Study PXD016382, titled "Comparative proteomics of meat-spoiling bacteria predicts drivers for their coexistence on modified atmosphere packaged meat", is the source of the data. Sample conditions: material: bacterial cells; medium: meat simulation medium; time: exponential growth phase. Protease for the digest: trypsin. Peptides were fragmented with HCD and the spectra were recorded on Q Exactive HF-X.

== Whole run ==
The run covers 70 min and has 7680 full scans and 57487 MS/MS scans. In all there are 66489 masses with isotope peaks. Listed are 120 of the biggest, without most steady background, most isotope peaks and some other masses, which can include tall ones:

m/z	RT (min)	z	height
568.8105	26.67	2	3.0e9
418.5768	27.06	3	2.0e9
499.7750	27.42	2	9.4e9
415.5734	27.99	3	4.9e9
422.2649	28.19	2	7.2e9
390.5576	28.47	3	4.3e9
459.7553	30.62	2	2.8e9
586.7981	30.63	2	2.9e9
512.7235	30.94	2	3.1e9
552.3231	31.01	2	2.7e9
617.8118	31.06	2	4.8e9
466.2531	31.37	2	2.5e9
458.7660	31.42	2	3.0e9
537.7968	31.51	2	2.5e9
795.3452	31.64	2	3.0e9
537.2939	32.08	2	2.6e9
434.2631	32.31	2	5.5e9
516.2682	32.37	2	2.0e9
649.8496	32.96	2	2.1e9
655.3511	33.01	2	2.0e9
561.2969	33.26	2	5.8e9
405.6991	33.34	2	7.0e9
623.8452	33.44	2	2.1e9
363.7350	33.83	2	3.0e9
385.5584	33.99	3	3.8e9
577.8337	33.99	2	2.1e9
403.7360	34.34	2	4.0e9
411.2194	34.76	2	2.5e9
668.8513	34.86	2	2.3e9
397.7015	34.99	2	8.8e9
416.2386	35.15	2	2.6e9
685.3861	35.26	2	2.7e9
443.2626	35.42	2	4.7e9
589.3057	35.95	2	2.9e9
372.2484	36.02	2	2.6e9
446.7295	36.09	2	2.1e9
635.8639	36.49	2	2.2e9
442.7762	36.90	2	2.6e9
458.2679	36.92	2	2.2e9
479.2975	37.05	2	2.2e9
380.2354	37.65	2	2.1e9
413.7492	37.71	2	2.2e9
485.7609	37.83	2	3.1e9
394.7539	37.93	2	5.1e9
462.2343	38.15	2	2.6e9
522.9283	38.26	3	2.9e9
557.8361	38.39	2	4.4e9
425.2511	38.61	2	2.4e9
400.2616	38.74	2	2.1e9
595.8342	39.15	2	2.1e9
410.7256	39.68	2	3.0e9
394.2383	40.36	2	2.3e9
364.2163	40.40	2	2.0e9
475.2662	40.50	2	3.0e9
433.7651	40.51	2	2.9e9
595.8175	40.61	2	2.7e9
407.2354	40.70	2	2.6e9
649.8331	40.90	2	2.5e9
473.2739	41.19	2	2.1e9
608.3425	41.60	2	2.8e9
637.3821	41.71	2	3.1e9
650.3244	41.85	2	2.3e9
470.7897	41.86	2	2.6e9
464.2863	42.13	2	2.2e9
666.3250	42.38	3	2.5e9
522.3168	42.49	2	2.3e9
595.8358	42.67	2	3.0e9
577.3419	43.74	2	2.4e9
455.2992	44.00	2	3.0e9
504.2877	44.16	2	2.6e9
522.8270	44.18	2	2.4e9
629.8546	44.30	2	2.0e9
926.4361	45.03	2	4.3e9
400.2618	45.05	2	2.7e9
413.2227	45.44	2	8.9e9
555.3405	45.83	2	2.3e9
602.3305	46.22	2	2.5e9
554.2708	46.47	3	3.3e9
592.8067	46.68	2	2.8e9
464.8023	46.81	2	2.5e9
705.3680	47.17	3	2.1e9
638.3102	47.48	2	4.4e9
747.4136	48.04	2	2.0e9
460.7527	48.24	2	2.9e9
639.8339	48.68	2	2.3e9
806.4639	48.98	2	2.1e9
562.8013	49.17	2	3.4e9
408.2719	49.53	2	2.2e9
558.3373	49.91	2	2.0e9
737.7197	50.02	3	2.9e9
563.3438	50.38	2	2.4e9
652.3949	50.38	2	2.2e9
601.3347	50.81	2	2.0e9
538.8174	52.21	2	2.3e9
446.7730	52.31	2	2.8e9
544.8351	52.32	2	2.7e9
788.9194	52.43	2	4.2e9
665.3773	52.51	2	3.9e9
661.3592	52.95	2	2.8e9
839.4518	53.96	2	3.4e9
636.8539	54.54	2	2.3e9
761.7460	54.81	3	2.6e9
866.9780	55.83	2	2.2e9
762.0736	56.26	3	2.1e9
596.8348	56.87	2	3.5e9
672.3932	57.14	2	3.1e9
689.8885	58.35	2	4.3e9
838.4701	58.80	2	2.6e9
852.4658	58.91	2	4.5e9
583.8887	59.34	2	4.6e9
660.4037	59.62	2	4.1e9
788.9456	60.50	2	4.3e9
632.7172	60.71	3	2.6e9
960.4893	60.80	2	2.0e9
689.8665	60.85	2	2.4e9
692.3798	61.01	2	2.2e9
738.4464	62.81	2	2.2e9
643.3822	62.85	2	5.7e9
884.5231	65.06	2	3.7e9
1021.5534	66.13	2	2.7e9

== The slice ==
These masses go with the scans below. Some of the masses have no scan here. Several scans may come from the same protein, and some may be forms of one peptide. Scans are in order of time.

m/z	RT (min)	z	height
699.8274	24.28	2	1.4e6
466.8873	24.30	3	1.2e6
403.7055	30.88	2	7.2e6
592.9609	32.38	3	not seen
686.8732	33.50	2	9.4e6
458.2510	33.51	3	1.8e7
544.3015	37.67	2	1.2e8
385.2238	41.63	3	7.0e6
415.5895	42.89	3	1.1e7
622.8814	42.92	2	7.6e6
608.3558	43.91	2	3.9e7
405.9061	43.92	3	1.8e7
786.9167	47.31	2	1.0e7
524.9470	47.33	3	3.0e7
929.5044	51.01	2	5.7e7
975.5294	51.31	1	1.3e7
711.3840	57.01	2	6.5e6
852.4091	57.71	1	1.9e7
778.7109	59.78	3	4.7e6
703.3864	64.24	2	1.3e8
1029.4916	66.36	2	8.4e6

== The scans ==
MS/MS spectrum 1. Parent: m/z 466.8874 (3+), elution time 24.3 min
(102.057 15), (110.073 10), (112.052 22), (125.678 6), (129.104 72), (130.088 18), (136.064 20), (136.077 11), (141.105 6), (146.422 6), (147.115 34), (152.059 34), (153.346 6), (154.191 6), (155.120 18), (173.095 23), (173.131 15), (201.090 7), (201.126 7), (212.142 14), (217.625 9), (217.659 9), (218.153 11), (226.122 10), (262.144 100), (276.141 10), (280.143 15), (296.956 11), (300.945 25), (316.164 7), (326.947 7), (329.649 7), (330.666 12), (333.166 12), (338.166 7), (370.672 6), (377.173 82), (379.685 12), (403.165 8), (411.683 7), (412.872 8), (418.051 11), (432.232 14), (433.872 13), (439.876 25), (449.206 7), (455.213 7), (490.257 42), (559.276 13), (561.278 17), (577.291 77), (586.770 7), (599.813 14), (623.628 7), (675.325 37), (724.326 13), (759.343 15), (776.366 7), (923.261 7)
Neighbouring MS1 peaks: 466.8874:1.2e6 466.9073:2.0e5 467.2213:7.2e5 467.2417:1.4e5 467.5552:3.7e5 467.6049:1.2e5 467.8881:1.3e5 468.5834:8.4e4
ID: M[+15.9949]KGVENM[+15.9949]SIDDK - high, 99%
Fragment annotation:
(102.057 15) "imm(E)", (110.073 10) "n/a", (112.052 22) "n/a", (125.678 6) "n/a", (129.104 72) "y1-H2O", (130.088 18) "y1-NH3", (136.064 20) "n/a", (136.077 11) "n/a", (141.105 6) "n/a", (146.422 6) "n/a", (147.115 34) "y1", (152.059 34) "n/a", (153.346 6) "n/a", (154.191 6) "n/a", (155.120 18) "n/a", (173.095 23) "n/a", (173.131 15) "internal SI-CO", (201.090 7) "n/a", (201.126 7) "internal SI", (212.142 14) "b2-CH4SO", (217.625 9) "n/a", (217.659 9) "n/a", (218.153 11) "n/a", (226.122 10) "n/a", (262.144 100) "y2", (276.141 10) "b2", (280.143 15) "y5-H2O²⁺", (296.956 11) "n/a", (300.945 25) "n/a", (316.164 7) "n/a", (326.947 7) "n/a", (329.649 7) "b6-NH3²⁺", (330.666 12) "n/a", (333.166 12) "b3", (338.166 7) "b6²⁺", (370.672 6) "n/a", (377.173 82) "y3", (379.685 12) "n/a", (403.165 8) "n/a", (411.683 7) "b7²⁺", (412.872 8) "n/a", (418.051 11) "n/a", (432.232 14) "b4", (433.872 13) "n/a", (439.876 25) "n/a", (449.206 7) "n/a", (455.213 7) "n/a", (490.257 42) "y4", (559.276 13) "y5-H2O", (561.278 17) "b5", (577.291 77) "y5", (586.770 7) "n/a", (599.813 14) "n/a", (623.628 7) "n/a", (675.325 37) "b6", (724.326 13) "y6", (759.343 15) "n/a", (776.366 7) "n/a", (923.261 7) "n/a"

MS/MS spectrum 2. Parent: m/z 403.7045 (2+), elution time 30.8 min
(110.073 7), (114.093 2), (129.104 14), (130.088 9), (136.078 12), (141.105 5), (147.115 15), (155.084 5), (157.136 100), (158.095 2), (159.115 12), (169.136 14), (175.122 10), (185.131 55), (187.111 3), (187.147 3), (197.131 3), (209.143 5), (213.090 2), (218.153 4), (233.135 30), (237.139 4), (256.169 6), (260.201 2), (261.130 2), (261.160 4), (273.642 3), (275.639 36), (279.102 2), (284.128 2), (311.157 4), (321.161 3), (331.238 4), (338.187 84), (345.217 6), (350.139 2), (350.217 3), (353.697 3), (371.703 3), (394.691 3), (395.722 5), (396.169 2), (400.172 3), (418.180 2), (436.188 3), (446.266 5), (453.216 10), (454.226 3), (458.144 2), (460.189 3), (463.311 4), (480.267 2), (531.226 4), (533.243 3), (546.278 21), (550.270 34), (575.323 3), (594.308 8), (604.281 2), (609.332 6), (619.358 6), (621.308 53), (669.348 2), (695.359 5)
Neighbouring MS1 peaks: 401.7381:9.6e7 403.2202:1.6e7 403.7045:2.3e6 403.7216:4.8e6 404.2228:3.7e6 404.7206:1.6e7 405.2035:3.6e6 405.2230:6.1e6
ID: M[+15.9949]IPGMNK - fairly high, 90%
Fragment annotation:
(110.073 7) "n/a", (114.093 2) "n/a", (129.104 14) "y1-H2O", (130.088 9) "y1-NH3", (136.078 12) "n/a", (141.105 5) "n/a", (147.115 15) "y1", (155.084 5) "n/a", (157.136 100) "n/a", (158.095 2) "n/a", (159.115 12) "n/a", (169.136 14) "n/a", (175.122 10) "n/a", (185.131 55) "n/a", (187.111 3) "n/a", (187.147 3) "n/a", (197.131 3) "b2-CH4SO", (209.143 5) "n/a", (213.090 2) "n/a", (218.153 4) "n/a", (233.135 30) "a2", (237.139 4) "n/a", (256.169 6) "n/a", (260.201 2) "n/a", (261.130 2) "b2", (261.160 4) "y2", (273.642 3) "y5²⁺", (275.639 36) "n/a", (279.102 2) "n/a", (284.128 2) "n/a", (311.157 4) "n/a", (321.161 3) "n/a", (331.238 4) "n/a", (338.187 84) "n/a", (345.217 6) "n/a", (350.139 2) "n/a", (350.217 3) "n/a", (353.697 3) "n/a", (371.703 3) "precursor-CH4SO²⁺", (394.691 3) "n/a", (395.722 5) "n/a", (396.169 2) "n/a", (400.172 3) "n/a", (418.180 2) "n/a", (436.188 3) "n/a", (446.266 5) "n/a", (453.216 10) "n/a", (454.226 3) "n/a", (458.144 2) "n/a", (460.189 3) "n/a", (463.311 4) "n/a", (480.267 2) "n/a", (531.226 4) "n/a", (533.243 3) "n/a", (546.278 21) "y5", (550.270 34) "n/a", (575.323 3) "n/a", (594.308 8) "n/a", (604.281 2) "n/a", (609.332 6) "n/a", (619.358 6) "n/a", (621.308 53) "n/a", (669.348 2) "n/a", (695.359 5) "n/a"

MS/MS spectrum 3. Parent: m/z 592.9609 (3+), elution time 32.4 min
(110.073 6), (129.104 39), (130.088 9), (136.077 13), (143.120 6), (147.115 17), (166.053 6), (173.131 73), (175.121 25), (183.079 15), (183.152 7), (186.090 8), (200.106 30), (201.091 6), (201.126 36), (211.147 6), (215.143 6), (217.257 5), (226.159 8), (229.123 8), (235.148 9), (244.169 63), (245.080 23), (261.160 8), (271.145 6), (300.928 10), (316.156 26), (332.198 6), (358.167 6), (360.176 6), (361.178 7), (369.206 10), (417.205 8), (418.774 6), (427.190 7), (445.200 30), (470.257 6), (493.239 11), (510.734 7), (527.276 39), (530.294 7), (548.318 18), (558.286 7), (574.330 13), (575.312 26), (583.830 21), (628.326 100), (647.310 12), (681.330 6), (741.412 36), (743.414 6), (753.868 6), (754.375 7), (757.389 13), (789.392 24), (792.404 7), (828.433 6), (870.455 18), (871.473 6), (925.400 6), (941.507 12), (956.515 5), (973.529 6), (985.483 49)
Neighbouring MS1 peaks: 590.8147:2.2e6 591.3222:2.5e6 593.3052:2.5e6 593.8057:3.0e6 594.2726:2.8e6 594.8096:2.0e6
ID: AQANVDEEKAM[+15.9949]ELANK - high, 99%
Fragment annotation:
(110.073 6) "n/a", (129.104 39) "y1-H2O", (130.088 9) "y1-NH3", (136.077 13) "n/a", (143.120 6) "n/a", (147.115 17) "y1", (166.053 6) "n/a", (173.131 73) "n/a", (175.121 25) "n/a", (183.079 15) "b2-NH3", (183.152 7) "n/a", (186.090 8) "n/a", (200.106 30) "b2", (201.091 6) "n/a", (201.126 36) "n/a", (211.147 6) "n/a", (215.143 6) "n/a", (217.257 5) "n/a", (226.159 8) "n/a", (229.123 8) "n/a", (235.148 9) "n/a", (244.169 63) "n/a", (245.080 23) "n/a", (261.160 8) "y2", (271.145 6) "b3", (300.928 10) "n/a", (316.156 26) "n/a", (332.198 6) "y3", (358.167 6) "n/a", (360.176 6) "n/a", (361.178 7) "n/a", (369.206 10) "n/a", (417.205 8) "n/a", (418.774 6) "n/a", (427.190 7) "n/a", (445.200 30) "n/a", (470.257 6) "n/a", (493.239 11) "b9²⁺", (510.734 7) "n/a", (527.276 39) "n/a", (530.294 7) "n/a", (548.318 18) "n/a", (558.286 7) "n/a", (574.330 13) "y5", (575.312 26) "n/a", (583.830 21) "n/a", (628.326 100) "n/a", (647.310 12) "y11²⁺", (681.330 6) "n/a", (741.412 36) "n/a", (743.414 6) "n/a", (753.868 6) "y13²⁺", (754.375 7) "y13²⁺ iso1", (757.389 13) "y14-CH4SO²⁺", (789.392 24) "y14²⁺", (792.404 7) "y7", (828.433 6) "n/a", (870.455 18) "n/a", (871.473 6) "n/a", (925.400 6) "n/a", (941.507 12) "n/a", (956.515 5) "n/a", (973.529 6) "n/a", (985.483 49) "b9"
Probably co-isolated: SLDEITGTGHR (2+), giving y1 175.12, b2 201.13, b3 316.16, y3 369.21, b4 445.20, y4 470.26, y5 527.28, b5 558.29, y6 628.33, y7 741.41, y8 870.46

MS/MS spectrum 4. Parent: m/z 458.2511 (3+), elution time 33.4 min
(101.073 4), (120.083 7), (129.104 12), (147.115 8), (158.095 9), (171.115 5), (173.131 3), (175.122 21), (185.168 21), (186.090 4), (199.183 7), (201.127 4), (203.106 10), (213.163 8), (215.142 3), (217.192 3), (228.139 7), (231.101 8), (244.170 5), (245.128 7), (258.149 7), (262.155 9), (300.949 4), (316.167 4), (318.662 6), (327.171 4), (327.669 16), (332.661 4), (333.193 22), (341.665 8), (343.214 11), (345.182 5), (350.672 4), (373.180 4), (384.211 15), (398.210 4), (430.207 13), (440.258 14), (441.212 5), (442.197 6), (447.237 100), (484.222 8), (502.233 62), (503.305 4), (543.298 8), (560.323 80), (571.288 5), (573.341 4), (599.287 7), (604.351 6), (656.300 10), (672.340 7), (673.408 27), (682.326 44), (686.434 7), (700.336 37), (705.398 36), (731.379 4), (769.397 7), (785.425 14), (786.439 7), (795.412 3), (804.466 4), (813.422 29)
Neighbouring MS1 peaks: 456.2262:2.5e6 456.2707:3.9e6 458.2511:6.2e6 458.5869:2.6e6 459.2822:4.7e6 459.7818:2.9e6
ID: ERTDPTLLNASR - high, 99%
Fragment annotation:
(101.073 4) "n/a", (120.083 7) "n/a", (129.104 12) "n/a", (147.115 8) "n/a", (158.095 9) "y1-NH3", (171.115 5) "n/a", (173.131 3) "n/a", (175.122 21) "y1", (185.168 21) "n/a", (186.090 4) "internal NA", (199.183 7) "n/a", (201.127 4) "n/a", (203.106 10) "n/a", (213.163 8) "n/a", (215.142 3) "internal TL", (217.192 3) "n/a", (228.139 7) "internal LN", (231.101 8) "n/a", (244.170 5) "n/a", (245.128 7) "y2-NH3", (258.149 7) "n/a", (262.155 9) "y2", (300.949 4) "n/a", (316.167 4) "y3-NH3", (318.662 6) "n/a", (327.171 4) "n/a", (327.669 16) "n/a", (332.661 4) "n/a", (333.193 22) "y3", (341.665 8) "b6-H2O²⁺", (343.214 11) "n/a", (345.182 5) "n/a", (350.672 4) "b6²⁺", (373.180 4) "n/a", (384.211 15) "n/a", (398.210 4) "b7-H2O²⁺", (430.207 13) "y4-NH3", (440.258 14) "n/a", (441.212 5) "n/a", (442.197 6) "n/a", (447.237 100) "y4", (484.222 8) "b4-H2O", (502.233 62) "b4", (503.305 4) "n/a", (543.298 8) "y5-NH3", (560.323 80) "y5", (571.288 5) "a5", (573.341 4) "n/a", (599.287 7) "b5", (604.351 6) "n/a", (656.300 10) "n/a", (672.340 7) "a6", (673.408 27) "y6", (682.326 44) "b6-H2O", (686.434 7) "n/a", (700.336 37) "b6", (705.398 36) "n/a", (731.379 4) "n/a", (769.397 7) "n/a", (785.425 14) "a7", (786.439 7) "n/a", (795.412 3) "b7-H2O", (804.466 4) "n/a", (813.422 29) "b7"

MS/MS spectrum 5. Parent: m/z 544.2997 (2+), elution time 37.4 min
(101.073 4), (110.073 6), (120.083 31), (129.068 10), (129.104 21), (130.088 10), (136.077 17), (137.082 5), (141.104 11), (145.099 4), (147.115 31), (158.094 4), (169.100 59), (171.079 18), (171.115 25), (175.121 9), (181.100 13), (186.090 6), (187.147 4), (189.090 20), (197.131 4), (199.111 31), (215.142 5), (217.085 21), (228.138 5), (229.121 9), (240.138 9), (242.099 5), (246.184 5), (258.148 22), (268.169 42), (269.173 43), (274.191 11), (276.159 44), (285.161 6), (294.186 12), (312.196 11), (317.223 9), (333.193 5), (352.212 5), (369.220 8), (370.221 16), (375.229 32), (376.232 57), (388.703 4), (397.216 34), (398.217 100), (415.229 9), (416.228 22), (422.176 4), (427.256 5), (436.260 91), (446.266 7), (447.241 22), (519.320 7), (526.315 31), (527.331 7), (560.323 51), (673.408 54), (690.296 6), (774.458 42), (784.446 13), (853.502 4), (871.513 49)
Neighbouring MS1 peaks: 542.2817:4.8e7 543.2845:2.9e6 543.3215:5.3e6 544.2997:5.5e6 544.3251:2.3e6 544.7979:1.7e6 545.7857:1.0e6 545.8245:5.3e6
Compared with scan 4, the neutral mass is about 285.15 Da lighter. The peaks in common include scan 4's y1, y3, y4, y5 and y6. Shifted by that mass: scan 4's b4 to 217.09 (b2 here).
ID: TDPTLLNASR - high, 99%
Fragment annotation:
(101.073 4) "n/a", (110.073 6) "n/a", (120.083 31) "n/a", (129.068 10) "n/a", (129.104 21) "n/a", (130.088 10) "n/a", (136.077 17) "n/a", (137.082 5) "n/a", (141.104 11) "n/a", (145.099 4) "n/a", (147.115 31) "n/a", (158.094 4) "y1-NH3", (169.100 59) "n/a", (171.079 18) "n/a", (171.115 25) "n/a", (175.121 9) "y1", (181.100 13) "n/a", (186.090 6) "n/a", (187.147 4) "n/a", (189.090 20) "a2", (197.131 4) "n/a", (199.111 31) "n/a", (215.142 5) "n/a", (217.085 21) "b2", (228.138 5) "n/a", (229.121 9) "n/a", (240.138 9) "n/a", (242.099 5) "n/a", (246.184 5) "n/a", (258.148 22) "n/a", (268.169 42) "n/a", (269.173 43) "n/a", (274.191 11) "n/a", (276.159 44) "n/a", (285.161 6) "n/a", (294.186 12) "internal PTL-H2O", (312.196 11) "internal PTL", (317.223 9) "n/a", (333.193 5) "y3", (352.212 5) "n/a", (369.220 8) "n/a", (370.221 16) "n/a", (375.229 32) "n/a", (376.232 57) "n/a", (388.703 4) "n/a", (397.216 34) "n/a", (398.217 100) "n/a", (415.229 9) "n/a", (416.228 22) "n/a", (422.176 4) "n/a", (427.256 5) "y8-H2O²⁺", (436.260 91) "y8²⁺", (446.266 7) "n/a", (447.241 22) "y4", (519.320 7) "n/a", (526.315 31) "n/a", (527.331 7) "n/a", (560.323 51) "y5", (673.408 54) "y6", (690.296 6) "n/a", (774.458 42) "y7", (784.446 13) "n/a", (853.502 4) "y8-H2O", (871.513 49) "y8"

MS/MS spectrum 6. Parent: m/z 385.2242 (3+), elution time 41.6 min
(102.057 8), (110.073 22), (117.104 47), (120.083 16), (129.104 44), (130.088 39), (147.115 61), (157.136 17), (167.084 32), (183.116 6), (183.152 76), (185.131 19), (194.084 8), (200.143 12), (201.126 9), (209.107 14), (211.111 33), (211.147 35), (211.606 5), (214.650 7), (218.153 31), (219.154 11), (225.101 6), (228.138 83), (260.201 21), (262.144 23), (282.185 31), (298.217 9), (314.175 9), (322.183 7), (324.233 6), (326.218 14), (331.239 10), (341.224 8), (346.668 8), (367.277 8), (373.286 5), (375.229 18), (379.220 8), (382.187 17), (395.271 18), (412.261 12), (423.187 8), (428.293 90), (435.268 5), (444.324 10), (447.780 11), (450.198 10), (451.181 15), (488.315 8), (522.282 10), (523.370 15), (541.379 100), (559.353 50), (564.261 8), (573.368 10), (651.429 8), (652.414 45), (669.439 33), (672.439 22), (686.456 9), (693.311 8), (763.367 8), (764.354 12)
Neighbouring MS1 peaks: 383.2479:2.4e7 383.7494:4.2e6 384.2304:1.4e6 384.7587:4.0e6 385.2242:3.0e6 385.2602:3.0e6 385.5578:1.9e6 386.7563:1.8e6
ID: QMAHIEAIIK - high, 99%
Fragment annotation:
(102.057 8) "imm(E)", (110.073 22) "imm(H)", (117.104 47) "n/a", (120.083 16) "n/a", (129.104 44) "y1-H2O", (130.088 39) "y1-NH3", (147.115 61) "y1", (157.136 17) "n/a", (167.084 32) "n/a", (183.116 6) "n/a", (183.152 76) "n/a", (185.131 19) "n/a", (194.084 8) "n/a", (200.143 12) "n/a", (201.126 9) "n/a", (209.107 14) "n/a", (211.111 33) "n/a", (211.147 35) "n/a", (211.606 5) "n/a", (214.650 7) "n/a", (218.153 31) "n/a", (219.154 11) "n/a", (225.101 6) "n/a", (228.138 83) "n/a", (260.201 21) "y2", (262.144 23) "n/a", (282.185 31) "n/a", (298.217 9) "internal AII", (314.175 9) "internal IEA", (322.183 7) "n/a", (324.233 6) "n/a", (326.218 14) "n/a", (331.239 10) "n/a", (341.224 8) "n/a", (346.668 8) "b6-H2O²⁺", (367.277 8) "n/a", (373.286 5) "y3", (375.229 18) "n/a", (379.220 8) "precursor-H2O³⁺", (382.187 17) "b7-H2O²⁺", (395.271 18) "n/a", (412.261 12) "y7²⁺", (423.187 8) "n/a", (428.293 90) "n/a", (435.268 5) "n/a", (444.324 10) "y4", (447.780 11) "y8²⁺", (450.198 10) "b4-H2O", (451.181 15) "b4-NH3", (488.315 8) "n/a", (522.282 10) "n/a", (523.370 15) "n/a", (541.379 100) "n/a", (559.353 50) "n/a", (564.261 8) "n/a", (573.368 10) "y5", (651.429 8) "n/a", (652.414 45) "n/a", (669.439 33) "n/a", (672.439 22) "n/a", (686.456 9) "y6", (693.311 8) "b6-NH3", (763.367 8) "b7-H2O", (764.354 12) "b7-NH3"

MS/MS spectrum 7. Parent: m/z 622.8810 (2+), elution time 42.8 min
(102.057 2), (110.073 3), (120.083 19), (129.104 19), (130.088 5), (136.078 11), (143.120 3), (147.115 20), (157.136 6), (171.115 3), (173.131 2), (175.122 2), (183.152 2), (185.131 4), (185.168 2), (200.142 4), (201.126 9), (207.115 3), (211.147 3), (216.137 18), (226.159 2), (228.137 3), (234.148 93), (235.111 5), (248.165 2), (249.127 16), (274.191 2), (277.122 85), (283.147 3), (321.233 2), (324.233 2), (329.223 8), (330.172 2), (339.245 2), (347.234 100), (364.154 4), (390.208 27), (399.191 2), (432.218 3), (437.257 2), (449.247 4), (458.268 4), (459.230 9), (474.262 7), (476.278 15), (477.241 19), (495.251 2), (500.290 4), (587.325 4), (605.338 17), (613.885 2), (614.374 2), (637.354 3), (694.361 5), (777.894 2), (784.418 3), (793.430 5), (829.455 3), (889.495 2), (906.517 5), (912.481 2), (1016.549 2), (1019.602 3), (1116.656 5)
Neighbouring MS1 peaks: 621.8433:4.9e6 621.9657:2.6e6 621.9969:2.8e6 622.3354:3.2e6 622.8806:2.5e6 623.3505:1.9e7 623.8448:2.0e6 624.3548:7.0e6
ID: KPLLVAADVYR - high, 98%
Fragment annotation:
(102.057 2) "n/a", (110.073 3) "n/a", (120.083 19) "n/a", (129.104 19) "n/a", (130.088 5) "n/a", (136.078 11) "imm(Y)", (143.120 3) "n/a", (147.115 20) "n/a", (157.136 6) "n/a", (171.115 3) "n/a", (173.131 2) "n/a", (175.122 2) "y1", (183.152 2) "n/a", (185.131 4) "n/a", (185.168 2) "n/a", (200.142 4) "n/a", (201.126 9) "n/a", (207.115 3) "n/a", (211.147 3) "n/a", (216.137 18) "n/a", (226.159 2) "b2", (228.137 3) "n/a", (234.148 93) "n/a", (235.111 5) "n/a", (248.165 2) "n/a", (249.127 16) "n/a", (274.191 2) "n/a", (277.122 85) "n/a", (283.147 3) "n/a", (321.233 2) "b3-H2O", (324.233 2) "internal PLL", (329.223 8) "n/a", (330.172 2) "n/a", (339.245 2) "b3", (347.234 100) "n/a", (364.154 4) "n/a", (390.208 27) "n/a", (399.191 2) "n/a", (432.218 3) "n/a", (437.257 2) "y3", (449.247 4) "n/a", (458.268 4) "n/a", (459.230 9) "n/a", (474.262 7) "n/a", (476.278 15) "n/a", (477.241 19) "n/a", (495.251 2) "n/a", (500.290 4) "n/a", (587.325 4) "n/a", (605.338 17) "n/a", (613.885 2) "n/a", (614.374 2) "n/a", (637.354 3) "n/a", (694.361 5) "y6", (777.894 2) "n/a", (784.418 3) "n/a", (793.430 5) "y7", (829.455 3) "n/a", (889.495 2) "y8-NH3", (906.517 5) "y8", (912.481 2) "n/a", (1016.549 2) "n/a", (1019.602 3) "y9", (1116.656 5) "y10"

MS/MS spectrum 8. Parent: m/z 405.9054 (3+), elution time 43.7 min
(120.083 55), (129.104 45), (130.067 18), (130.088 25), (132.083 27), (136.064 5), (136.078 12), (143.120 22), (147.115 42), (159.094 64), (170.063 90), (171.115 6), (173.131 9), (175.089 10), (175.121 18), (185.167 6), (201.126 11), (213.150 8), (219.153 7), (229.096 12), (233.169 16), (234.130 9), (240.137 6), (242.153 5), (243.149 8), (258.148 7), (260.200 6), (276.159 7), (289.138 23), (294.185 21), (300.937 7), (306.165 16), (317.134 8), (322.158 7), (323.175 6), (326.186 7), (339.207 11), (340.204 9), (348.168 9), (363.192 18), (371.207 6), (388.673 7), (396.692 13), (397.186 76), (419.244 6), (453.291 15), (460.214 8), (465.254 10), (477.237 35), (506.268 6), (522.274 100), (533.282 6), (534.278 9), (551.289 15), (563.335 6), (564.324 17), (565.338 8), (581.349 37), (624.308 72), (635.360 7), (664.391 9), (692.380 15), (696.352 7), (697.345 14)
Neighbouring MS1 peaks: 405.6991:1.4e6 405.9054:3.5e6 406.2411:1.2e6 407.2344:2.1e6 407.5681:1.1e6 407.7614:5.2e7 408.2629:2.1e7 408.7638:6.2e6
ID: KNPLAGLGGNFK - high, 99%
Fragment annotation:
(120.083 55) "imm(F)", (129.104 45) "y1-H2O", (130.067 18) "n/a", (130.088 25) "y1-NH3", (132.083 27) "n/a", (136.064 5) "n/a", (136.078 12) "n/a", (143.120 22) "n/a", (147.115 42) "y1", (159.094 64) "n/a", (170.063 90) "n/a", (171.115 6) "n/a", (173.131 9) "n/a", (175.089 10) "n/a", (175.121 18) "n/a", (185.167 6) "n/a", (201.126 11) "n/a", (213.150 8) "n/a", (219.153 7) "n/a", (229.096 12) "internal GGN", (233.169 16) "n/a", (234.130 9) "n/a", (240.137 6) "n/a", (242.153 5) "internal LAG", (243.149 8) "b2", (258.148 7) "n/a", (260.200 6) "n/a", (276.159 7) "n/a", (289.138 23) "n/a", (294.185 21) "y2", (300.937 7) "n/a", (306.165 16) "n/a", (317.134 8) "n/a", (322.158 7) "n/a", (323.175 6) "b3-NH3", (326.186 7) "n/a", (339.207 11) "b7-NH3²⁺", (340.204 9) "b3", (348.168 9) "n/a", (363.192 18) "n/a", (371.207 6) "n/a", (388.673 7) "n/a", (396.692 13) "n/a", (397.186 76) "n/a", (419.244 6) "n/a", (453.291 15) "b4", (460.214 8) "n/a", (465.254 10) "y4", (477.237 35) "n/a", (506.268 6) "n/a", (522.274 100) "y5", (533.282 6) "n/a", (534.278 9) "n/a", (551.289 15) "n/a", (563.335 6) "b6-H2O", (564.324 17) "b6-NH3", (565.338 8) "n/a", (581.349 37) "b6", (624.308 72) "n/a", (635.360 7) "y6", (664.391 9) "n/a", (692.380 15) "y7", (696.352 7) "n/a", (697.345 14) "n/a"

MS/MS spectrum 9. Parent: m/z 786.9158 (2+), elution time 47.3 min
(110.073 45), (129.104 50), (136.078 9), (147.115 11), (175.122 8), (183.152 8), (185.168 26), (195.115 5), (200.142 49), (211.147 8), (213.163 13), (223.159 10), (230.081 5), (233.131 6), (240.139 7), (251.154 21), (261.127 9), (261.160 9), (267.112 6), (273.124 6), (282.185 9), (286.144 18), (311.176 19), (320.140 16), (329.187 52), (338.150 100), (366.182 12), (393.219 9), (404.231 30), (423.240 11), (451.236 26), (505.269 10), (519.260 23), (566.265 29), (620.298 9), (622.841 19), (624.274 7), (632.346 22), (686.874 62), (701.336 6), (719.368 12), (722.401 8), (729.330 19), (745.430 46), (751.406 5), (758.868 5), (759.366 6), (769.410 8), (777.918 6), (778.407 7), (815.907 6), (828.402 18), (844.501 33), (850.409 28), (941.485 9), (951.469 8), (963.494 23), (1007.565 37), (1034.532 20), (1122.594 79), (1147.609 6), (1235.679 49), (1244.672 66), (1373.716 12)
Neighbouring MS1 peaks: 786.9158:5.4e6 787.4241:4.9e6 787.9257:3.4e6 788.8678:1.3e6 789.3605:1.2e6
ID: AEHLDYVLIDTAGR - high, 99%
Fragment annotation:
(110.073 45) "imm(H)", (129.104 50) "n/a", (136.078 9) "imm(Y)", (147.115 11) "n/a", (175.122 8) "y1", (183.152 8) "n/a", (185.168 26) "internal VL-CO", (195.115 5) "n/a", (200.142 49) "n/a", (211.147 8) "n/a", (213.163 13) "internal VL", (223.159 10) "internal HL-CO", (230.081 5) "n/a", (233.131 6) "n/a", (240.139 7) "n/a", (251.154 21) "internal HL", (261.127 9) "n/a", (261.160 9) "n/a", (267.112 6) "internal EH", (273.124 6) "n/a", (282.185 9) "n/a", (286.144 18) "n/a", (311.176 19) "n/a", (320.140 16) "b3-H2O", (329.187 52) "n/a", (338.150 100) "b3", (366.182 12) "internal HLD", (393.219 9) "n/a", (404.231 30) "y4", (423.240 11) "a4", (451.236 26) "b4", (505.269 10) "n/a", (519.260 23) "y5", (566.265 29) "b5", (620.298 9) "n/a", (622.841 19) "n/a", (624.274 7) "n/a", (632.346 22) "y6", (686.874 62) "y12²⁺", (701.336 6) "a6", (719.368 12) "n/a", (722.401 8) "n/a", (729.330 19) "b6", (745.430 46) "y7", (751.406 5) "n/a", (758.868 5) "n/a", (759.366 6) "n/a", (769.410 8) "n/a", (777.918 6) "n/a", (778.407 7) "precursor-NH3²⁺", (815.907 6) "n/a", (828.402 18) "b7", (844.501 33) "y8", (850.409 28) "n/a", (941.485 9) "b8", (951.469 8) "n/a", (963.494 23) "n/a", (1007.565 37) "y9", (1034.532 20) "n/a", (1122.594 79) "y10", (1147.609 6) "n/a", (1235.679 49) "y11", (1244.672 66) "n/a", (1373.716 12) "n/a"
Probably co-isolated: AKEPLAIMVDATGEK (2+), giving y1 147.12, b2 200.14, b3 329.19, y5 505.27, y6 620.30, y7 719.37, y8 850.41, y9 963.49, y10 1034.53, y12 1244.67, y13 1373.72

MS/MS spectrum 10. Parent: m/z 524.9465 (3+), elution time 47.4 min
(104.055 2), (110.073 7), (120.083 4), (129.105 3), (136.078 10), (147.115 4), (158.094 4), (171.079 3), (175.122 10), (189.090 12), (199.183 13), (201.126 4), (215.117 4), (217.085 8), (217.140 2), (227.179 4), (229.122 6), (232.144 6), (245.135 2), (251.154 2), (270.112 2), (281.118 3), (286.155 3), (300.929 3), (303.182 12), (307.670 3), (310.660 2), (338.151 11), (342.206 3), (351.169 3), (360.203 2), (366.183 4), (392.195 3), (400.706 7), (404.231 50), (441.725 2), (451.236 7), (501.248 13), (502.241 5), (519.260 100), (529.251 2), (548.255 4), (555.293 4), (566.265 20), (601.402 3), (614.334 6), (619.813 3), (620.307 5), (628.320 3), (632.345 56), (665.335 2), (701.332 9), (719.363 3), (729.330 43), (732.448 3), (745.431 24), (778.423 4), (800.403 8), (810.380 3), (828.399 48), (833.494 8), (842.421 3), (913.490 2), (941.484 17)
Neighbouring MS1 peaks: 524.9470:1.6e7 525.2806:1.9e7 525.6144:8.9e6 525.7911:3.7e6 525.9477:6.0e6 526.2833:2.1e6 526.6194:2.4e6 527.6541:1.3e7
The same neutral mass as scan 9, in a different charge state and at about the same time. Shared peaks include that scan's b6, b7, b8, y1, y4, y5, y6 and y7.
ID: AEHLDYVLIDTAGR - high, 99%
Fragment annotation:
(104.055 2) "n/a", (110.073 7) "imm(H)", (120.083 4) "n/a", (129.105 3) "n/a", (136.078 10) "imm(Y)", (147.115 4) "n/a", (158.094 4) "y1-NH3", (171.079 3) "n/a", (175.122 10) "y1", (189.090 12) "internal DT-CO", (199.183 13) "internal LI-CO", (201.126 4) "internal LD-CO", (215.117 4) "y2-NH3", (217.085 8) "internal DT", (217.140 2) "n/a", (227.179 4) "internal LI", (229.122 6) "internal LD", (232.144 6) "y2", (245.135 2) "n/a", (251.154 2) "internal HL", (270.112 2) "n/a", (281.118 3) "n/a", (286.155 3) "y3-NH3", (300.929 3) "n/a", (303.182 12) "y3", (307.670 3) "y6-H2O²⁺", (310.660 2) "n/a", (338.151 11) "b3", (342.206 3) "internal LID", (351.169 3) "n/a", (360.203 2) "n/a", (366.183 4) "internal HLD", (392.195 3) "n/a", (400.706 7) "n/a", (404.231 50) "y4", (441.725 2) "n/a", (451.236 7) "b4", (501.248 13) "y5-H2O", (502.241 5) "n/a", (519.260 100) "y5", (529.251 2) "internal HLDY", (548.255 4) "b5-H2O", (555.293 4) "n/a", (566.265 20) "b5", (601.402 3) "n/a", (614.334 6) "y6-H2O", (619.813 3) "n/a", (620.307 5) "n/a", (628.320 3) "n/a", (632.345 56) "y6", (665.335 2) "n/a", (701.332 9) "a6", (719.363 3) "n/a", (729.330 43) "b6", (732.448 3) "n/a", (745.431 24) "y7", (778.423 4) "n/a", (800.403 8) "a7", (810.380 3) "n/a", (828.399 48) "b7", (833.494 8) "n/a", (842.421 3) "n/a", (913.490 2) "a8", (941.484 17) "b8"

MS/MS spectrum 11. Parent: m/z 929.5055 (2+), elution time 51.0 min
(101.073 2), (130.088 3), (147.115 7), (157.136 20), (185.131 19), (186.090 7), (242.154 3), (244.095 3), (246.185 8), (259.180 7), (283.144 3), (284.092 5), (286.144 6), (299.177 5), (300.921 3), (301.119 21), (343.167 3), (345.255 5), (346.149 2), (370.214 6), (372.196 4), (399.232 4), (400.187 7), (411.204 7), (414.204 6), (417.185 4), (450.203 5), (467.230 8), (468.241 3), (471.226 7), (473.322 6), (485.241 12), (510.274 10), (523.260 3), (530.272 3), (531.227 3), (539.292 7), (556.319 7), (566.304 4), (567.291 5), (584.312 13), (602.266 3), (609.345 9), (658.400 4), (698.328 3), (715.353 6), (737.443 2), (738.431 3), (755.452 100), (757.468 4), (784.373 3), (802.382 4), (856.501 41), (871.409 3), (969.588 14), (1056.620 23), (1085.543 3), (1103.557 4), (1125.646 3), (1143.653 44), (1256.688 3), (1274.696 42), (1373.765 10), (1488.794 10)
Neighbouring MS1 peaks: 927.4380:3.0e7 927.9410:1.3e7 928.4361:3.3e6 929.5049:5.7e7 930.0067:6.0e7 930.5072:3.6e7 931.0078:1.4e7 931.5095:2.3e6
ID: AIGQDVMSSLTPGQQVVK - high, 99%
Fragment annotation:
(101.073 2) "imm(Q)", (130.088 3) "y1-NH3", (147.115 7) "y1", (157.136 20) "a2", (185.131 19) "b2", (186.090 7) "internal GQ", (242.154 3) "b3", (244.095 3) "internal QD", (246.185 8) "y2", (259.180 7) "n/a", (283.144 3) "internal PGQ", (284.092 5) "n/a", (286.144 6) "n/a", (299.177 5) "internal IGQ", (300.921 3) "n/a", (301.119 21) "internal GQD", (343.167 3) "internal QDV", (345.255 5) "y3", (346.149 2) "internal DVM", (370.214 6) "b4", (372.196 4) "n/a", (399.232 4) "internal SLTP", (400.187 7) "internal GQDV", (411.204 7) "internal PGQQ", (414.204 6) "internal IGQD", (417.185 4) "n/a", (450.203 5) "n/a", (467.230 8) "b5-H2O", (468.241 3) "n/a", (471.226 7) "n/a", (473.322 6) "n/a", (485.241 12) "b5", (510.274 10) "internal PGQQV", (523.260 3) "n/a", (530.272 3) "n/a", (531.227 3) "n/a", (539.292 7) "n/a", (556.319 7) "a6", (566.304 4) "b6-H2O", (567.291 5) "b6-NH3", (584.312 13) "b6", (602.266 3) "n/a", (609.345 9) "internal PGQQVV", (658.400 4) "y6", (698.328 3) "b7-NH3", (715.353 6) "b7", (737.443 2) "n/a", (738.431 3) "y7-NH3", (755.452 100) "y7", (757.468 4) "n/a", (784.373 3) "b8-H2O", (802.382 4) "b8", (856.501 41) "y8", (871.409 3) "b9-H2O", (969.588 14) "y9", (1056.620 23) "y10", (1085.543 3) "b11-H2O", (1103.557 4) "b11", (1125.646 3) "y11-H2O", (1143.653 44) "y11", (1256.688 3) "y12-H2O", (1274.696 42) "y12", (1373.765 10) "y13", (1488.794 10) "y14"

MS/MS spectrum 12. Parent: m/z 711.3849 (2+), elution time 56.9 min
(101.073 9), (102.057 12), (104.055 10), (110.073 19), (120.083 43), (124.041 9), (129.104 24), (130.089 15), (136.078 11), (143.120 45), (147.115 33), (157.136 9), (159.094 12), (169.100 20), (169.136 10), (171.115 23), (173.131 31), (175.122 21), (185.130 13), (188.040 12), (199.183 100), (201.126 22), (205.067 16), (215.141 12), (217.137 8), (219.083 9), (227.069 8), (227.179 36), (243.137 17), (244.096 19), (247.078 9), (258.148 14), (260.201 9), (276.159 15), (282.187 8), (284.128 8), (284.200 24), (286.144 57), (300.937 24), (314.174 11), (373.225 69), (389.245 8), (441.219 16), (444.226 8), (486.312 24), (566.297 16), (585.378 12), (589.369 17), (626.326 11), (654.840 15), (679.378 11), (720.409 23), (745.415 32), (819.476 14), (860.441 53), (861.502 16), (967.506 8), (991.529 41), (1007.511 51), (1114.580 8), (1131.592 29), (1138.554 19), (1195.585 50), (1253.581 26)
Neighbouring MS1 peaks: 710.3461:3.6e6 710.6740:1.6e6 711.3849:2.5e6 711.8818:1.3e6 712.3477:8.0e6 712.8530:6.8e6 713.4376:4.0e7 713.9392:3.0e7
ID: ILGM[+15.9949]GDVMSLIEK - high, 99%
Fragment annotation:
(101.073 9) "n/a", (102.057 12) "imm(E)", (104.055 10) "imm(M)", (110.073 19) "n/a", (120.083 43) "n/a", (124.041 9) "n/a", (129.104 24) "y1-H2O", (130.089 15) "y1-NH3", (136.078 11) "n/a", (143.120 45) "n/a", (147.115 33) "y1", (157.136 9) "n/a", (159.094 12) "n/a", (169.100 20) "n/a", (169.136 10) "n/a", (171.115 23) "n/a", (173.131 31) "n/a", (175.122 21) "n/a", (185.130 13) "n/a", (188.040 12) "n/a", (199.183 100) "a2", (201.126 22) "n/a", (205.067 16) "n/a", (215.141 12) "n/a", (217.137 8) "n/a", (219.083 9) "n/a", (227.069 8) "n/a", (227.179 36) "b2", (243.137 17) "n/a", (244.096 19) "n/a", (247.078 9) "n/a", (258.148 14) "y2-H2O", (260.201 9) "n/a", (276.159 15) "y2", (282.187 8) "n/a", (284.128 8) "n/a", (284.200 24) "b3", (286.144 57) "n/a", (300.937 24) "n/a", (314.174 11) "n/a", (373.225 69) "n/a", (389.245 8) "y3", (441.219 16) "n/a", (444.226 8) "n/a", (486.312 24) "n/a", (566.297 16) "n/a", (585.378 12) "n/a", (589.369 17) "y5", (626.326 11) "n/a", (654.840 15) "y12²⁺", (679.378 11) "n/a", (720.409 23) "y6", (745.415 32) "n/a", (819.476 14) "y7", (860.441 53) "n/a", (861.502 16) "n/a", (967.506 8) "n/a", (991.529 41) "y9", (1007.511 51) "n/a", (1114.580 8) "n/a", (1131.592 29) "y11-CH4SO", (1138.554 19) "y10", (1195.585 50) "y11", (1253.581 26) "n/a"
Probably co-isolated: GIDMFDC[+57.0215]VLPTR (2+), giving b2 171.12, y1 175.12, b3 286.14, y3 373.23, y4 486.31, y5 585.38, y6 745.42, y7 860.44, y8 1007.51, y10 1253.58

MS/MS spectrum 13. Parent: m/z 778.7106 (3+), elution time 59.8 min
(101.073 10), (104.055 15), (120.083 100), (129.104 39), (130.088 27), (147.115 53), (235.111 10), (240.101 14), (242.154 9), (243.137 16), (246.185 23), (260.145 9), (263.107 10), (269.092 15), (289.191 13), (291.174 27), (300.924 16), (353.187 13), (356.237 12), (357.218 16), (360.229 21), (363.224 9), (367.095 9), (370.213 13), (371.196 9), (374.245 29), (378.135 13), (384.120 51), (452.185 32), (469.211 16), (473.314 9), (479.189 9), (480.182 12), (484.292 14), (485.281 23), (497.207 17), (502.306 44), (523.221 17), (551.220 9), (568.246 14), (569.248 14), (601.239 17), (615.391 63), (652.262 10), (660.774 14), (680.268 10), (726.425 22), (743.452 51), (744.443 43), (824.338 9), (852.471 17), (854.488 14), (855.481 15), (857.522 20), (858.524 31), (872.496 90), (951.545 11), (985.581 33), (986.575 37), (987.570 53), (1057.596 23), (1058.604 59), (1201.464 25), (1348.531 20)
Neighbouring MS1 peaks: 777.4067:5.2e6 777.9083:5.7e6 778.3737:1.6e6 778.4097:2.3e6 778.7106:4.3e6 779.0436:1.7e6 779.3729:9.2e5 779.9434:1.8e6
ID: MKDNSM[+15.9949]TFDDFLEQLQQVK with an M+1 precursor - fairly high, 90%; or M[+15.9949]KDNSMTFDDFLEQLQQVK with an M+1 precursor - very low, 10%
Fragment annotation for the leading candidate:
(101.073 10) "imm(Q)", (104.055 15) "imm(M)", (120.083 100) "imm(F)", (129.104 39) "y1-H2O", (130.088 27) "y1-NH3", (147.115 53) "y1", (235.111 10) "internal FD-CO", (240.101 14) "n/a", (242.154 9) "internal QL", (243.137 16) "internal LE", (246.185 23) "y2", (260.145 9) "b2", (263.107 10) "internal FD", (269.092 15) "n/a", (289.191 13) "n/a", (291.174 27) "n/a", (300.924 16) "n/a", (353.187 13) "internal LEQ-H2O", (356.237 12) "y3-H2O", (357.218 16) "y3-NH3", (360.229 21) "n/a", (363.224 9) "n/a", (367.095 9) "n/a", (370.213 13) "internal QLQ", (371.196 9) "internal LEQ", (374.245 29) "y3", (378.135 13) "internal FDD", (384.120 51) "n/a", (452.185 32) "n/a", (469.211 16) "n/a", (473.314 9) "n/a", (479.189 9) "n/a", (480.182 12) "n/a", (484.292 14) "y8-H2O²⁺", (485.281 23) "y4-NH3", (497.207 17) "n/a", (502.306 44) "y4", (523.221 17) "n/a", (551.220 9) "n/a", (568.246 14) "n/a", (569.248 14) "n/a", (601.239 17) "b10²⁺", (615.391 63) "y5", (652.262 10) "n/a", (660.774 14) "n/a", (680.268 10) "n/a", (726.425 22) "y6-NH3", (743.452 51) "y6", (744.443 43) "n/a", (824.338 9) "b7", (852.471 17) "n/a", (854.488 14) "y7-H2O", (855.481 15) "n/a", (857.522 20) "n/a", (858.524 31) "n/a", (872.496 90) "y7", (951.545 11) "n/a", (985.581 33) "y8", (986.575 37) "n/a", (987.570 53) "n/a", (1057.596 23) "n/a", (1058.604 59) "n/a", (1201.464 25) "b10", (1348.531 20) "b11"

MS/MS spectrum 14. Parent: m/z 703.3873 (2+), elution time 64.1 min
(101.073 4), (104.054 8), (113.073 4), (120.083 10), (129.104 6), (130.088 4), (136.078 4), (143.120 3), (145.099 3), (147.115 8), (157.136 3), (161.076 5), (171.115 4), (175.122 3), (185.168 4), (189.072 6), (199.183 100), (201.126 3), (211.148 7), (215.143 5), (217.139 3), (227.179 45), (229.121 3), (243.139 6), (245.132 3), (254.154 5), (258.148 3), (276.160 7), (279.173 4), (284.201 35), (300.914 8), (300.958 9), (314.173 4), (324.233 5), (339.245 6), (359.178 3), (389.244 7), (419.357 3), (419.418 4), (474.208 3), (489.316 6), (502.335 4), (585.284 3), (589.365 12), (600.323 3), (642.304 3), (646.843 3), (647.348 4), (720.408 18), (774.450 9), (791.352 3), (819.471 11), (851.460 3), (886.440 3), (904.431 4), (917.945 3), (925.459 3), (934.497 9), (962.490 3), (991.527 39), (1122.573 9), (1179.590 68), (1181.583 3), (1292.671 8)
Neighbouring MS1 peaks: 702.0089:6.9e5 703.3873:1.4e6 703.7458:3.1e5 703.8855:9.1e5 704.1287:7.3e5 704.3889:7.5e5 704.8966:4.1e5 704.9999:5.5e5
Relative to scan 12, the neutral mass is about 16.00 Da lighter. The peaks in common include scan 12's b3, y1, y2, y3, y5, y6, y7 and y9. Shifted by that mass, divided by the ion's charge: that scan's y10 to 1122.57, y11 to 1179.59, y12²⁺ to 646.84.
ID: ILGMGDVMSLIEK - high, 99%
Fragment annotation:
(101.073 4) "n/a", (104.054 8) "imm(M)", (113.073 4) "n/a", (120.083 10) "n/a", (129.104 6) "y1-H2O", (130.088 4) "y1-NH3", (136.078 4) "n/a", (143.120 3) "internal LG-CO", (145.099 3) "n/a", (147.115 8) "y1", (157.136 3) "n/a", (161.076 5) "internal GM-CO", (171.115 4) "internal LG", (175.122 3) "n/a", (185.168 4) "n/a", (189.072 6) "internal GM", (199.183 100) "a2", (201.126 3) "internal SL", (211.148 7) "n/a", (215.143 5) "internal IE-CO", (217.139 3) "n/a", (227.179 45) "b2", (229.121 3) "n/a", (243.139 6) "internal IE", (245.132 3) "n/a", (254.154 5) "n/a", (258.148 3) "y2-H2O", (276.160 7) "y2", (279.173 4) "n/a", (284.201 35) "b3", (300.914 8) "n/a", (300.958 9) "n/a", (314.173 4) "n/a", (324.233 5) "n/a", (339.245 6) "n/a", (359.178 3) "internal LGMG", (389.244 7) "y3", (419.357 3) "n/a", (419.418 4) "n/a", (474.208 3) "n/a", (489.316 6) "n/a", (502.335 4) "y4", (585.284 3) "n/a", (589.365 12) "y5", (600.323 3) "n/a", (642.304 3) "n/a", (646.843 3) "y12²⁺", (647.348 4) "y12²⁺ iso1", (720.408 18) "y6", (774.450 9) "n/a", (791.352 3) "n/a", (819.471 11) "y7", (851.460 3) "n/a", (886.440 3) "b9-H2O", (904.431 4) "b9", (917.945 3) "n/a", (925.459 3) "n/a", (934.497 9) "y8", (962.490 3) "n/a", (991.527 39) "y9", (1122.573 9) "y10", (1179.590 68) "y11", (1181.583 3) "n/a", (1292.671 8) "y12"

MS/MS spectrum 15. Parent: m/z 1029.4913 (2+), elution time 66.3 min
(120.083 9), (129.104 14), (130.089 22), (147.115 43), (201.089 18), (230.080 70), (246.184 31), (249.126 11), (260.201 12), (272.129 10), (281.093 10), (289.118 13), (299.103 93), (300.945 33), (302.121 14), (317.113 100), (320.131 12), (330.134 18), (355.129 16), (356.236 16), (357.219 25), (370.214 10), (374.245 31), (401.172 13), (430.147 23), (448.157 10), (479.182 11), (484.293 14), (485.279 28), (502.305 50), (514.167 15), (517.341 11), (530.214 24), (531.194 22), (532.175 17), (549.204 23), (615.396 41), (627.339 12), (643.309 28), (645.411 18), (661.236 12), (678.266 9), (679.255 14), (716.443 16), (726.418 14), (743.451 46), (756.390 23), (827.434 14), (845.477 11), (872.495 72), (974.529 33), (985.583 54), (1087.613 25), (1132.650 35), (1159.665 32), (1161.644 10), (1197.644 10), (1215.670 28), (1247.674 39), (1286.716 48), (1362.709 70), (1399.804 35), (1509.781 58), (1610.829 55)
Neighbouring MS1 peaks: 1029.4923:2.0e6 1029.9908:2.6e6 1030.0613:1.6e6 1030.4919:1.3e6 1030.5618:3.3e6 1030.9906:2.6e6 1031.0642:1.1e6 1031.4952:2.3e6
ID: DNSMTFDDFLEQLQQVK - high, 99%
Fragment annotation:
(120.083 9) "imm(F)", (129.104 14) "y1-H2O", (130.089 22) "y1-NH3", (147.115 43) "y1", (201.089 18) "n/a", (230.080 70) "b2", (246.184 31) "y2", (249.126 11) "internal TF", (260.201 12) "n/a", (272.129 10) "n/a", (281.093 10) "n/a", (289.118 13) "a3", (299.103 93) "b3-H2O", (300.945 33) "n/a", (302.121 14) "internal SMT-H2O", (317.113 100) "b3", (320.131 12) "internal SMT", (330.134 18) "n/a", (355.129 16) "n/a", (356.236 16) "y3-H2O", (357.219 25) "y3-NH3", (370.214 10) "internal QLQ", (374.245 31) "y3", (401.172 13) "n/a", (430.147 23) "b4-H2O", (448.157 10) "b4", (479.182 11) "internal TFDD", (484.293 14) "y8-H2O²⁺", (485.279 28) "y4-NH3", (502.305 50) "y4", (514.167 15) "n/a", (517.341 11) "n/a", (530.214 24) "n/a", (531.194 22) "b5-H2O", (532.175 17) "b5-NH3", (549.204 23) "b5", (615.396 41) "y5", (627.339 12) "n/a", (643.309 28) "n/a", (645.411 18) "n/a", (661.236 12) "n/a", (678.266 9) "b6-H2O", (679.255 14) "b6-NH3", (716.443 16) "n/a", (726.418 14) "y6-NH3", (743.451 46) "y6", (756.390 23) "n/a", (827.434 14) "n/a", (845.477 11) "n/a", (872.495 72) "y7", (974.529 33) "n/a", (985.583 54) "y8", (1087.613 25) "n/a", (1132.650 35) "y9", (1159.665 32) "n/a", (1161.644 10) "n/a", (1197.644 10) "n/a", (1215.670 28) "n/a", (1247.674 39) "y10", (1286.716 48) "n/a", (1362.709 70) "y11", (1399.804 35) "n/a", (1509.781 58) "y12", (1610.829 55) "y13"

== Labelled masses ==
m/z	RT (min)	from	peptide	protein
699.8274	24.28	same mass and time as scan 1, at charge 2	M[+15.9949]KGVENM[+15.9949]SIDDK	ffh
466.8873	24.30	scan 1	M[+15.9949]KGVENM[+15.9949]SIDDK	ffh
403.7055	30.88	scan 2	M[+15.9949]IPGMNK	ffh
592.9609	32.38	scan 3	AQANVDEEKAM[+15.9949]ELANK	ffh
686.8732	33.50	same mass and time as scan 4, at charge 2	ERTDPTLLNASR	ffh
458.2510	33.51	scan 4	ERTDPTLLNASR	ffh
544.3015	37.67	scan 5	TDPTLLNASR	ffh
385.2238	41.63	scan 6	QMAHIEAIIK	ffh
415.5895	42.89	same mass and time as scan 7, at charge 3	KPLLVAADVYR	ffh
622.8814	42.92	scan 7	KPLLVAADVYR	ffh
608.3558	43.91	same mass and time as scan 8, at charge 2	KNPLAGLGGNFK	ffh
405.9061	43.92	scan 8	KNPLAGLGGNFK	ffh
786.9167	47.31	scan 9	AEHLDYVLIDTAGR	ffh
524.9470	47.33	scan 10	AEHLDYVLIDTAGR	ffh
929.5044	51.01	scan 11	AIGQDVMSSLTPGQQVVK	ffh
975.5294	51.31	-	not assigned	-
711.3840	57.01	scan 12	ILGM[+15.9949]GDVMSLIEK	ffh
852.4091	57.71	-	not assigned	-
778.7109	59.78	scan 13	MKDNSM[+15.9949]TFDDFLEQLQQVK with an M+1 precursor (site uncertain)	ffh
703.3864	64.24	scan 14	ILGMGDVMSLIEK	ffh
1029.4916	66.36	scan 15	DNSMTFDDFLEQLQQVK	ffh

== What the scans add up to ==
- Scans 1, 2, 3, 4, 5, 6, 7, 8, 9, 10, 11, 12, 13, 14 and 15: 13 peptides of Signal recognition particle protein (ffh, A0A1D2K7G6). These scans cover residues 60-77, 132-142, 182-195, 295-342, 353-381, 387-398 and 440-451 of its 454 residues.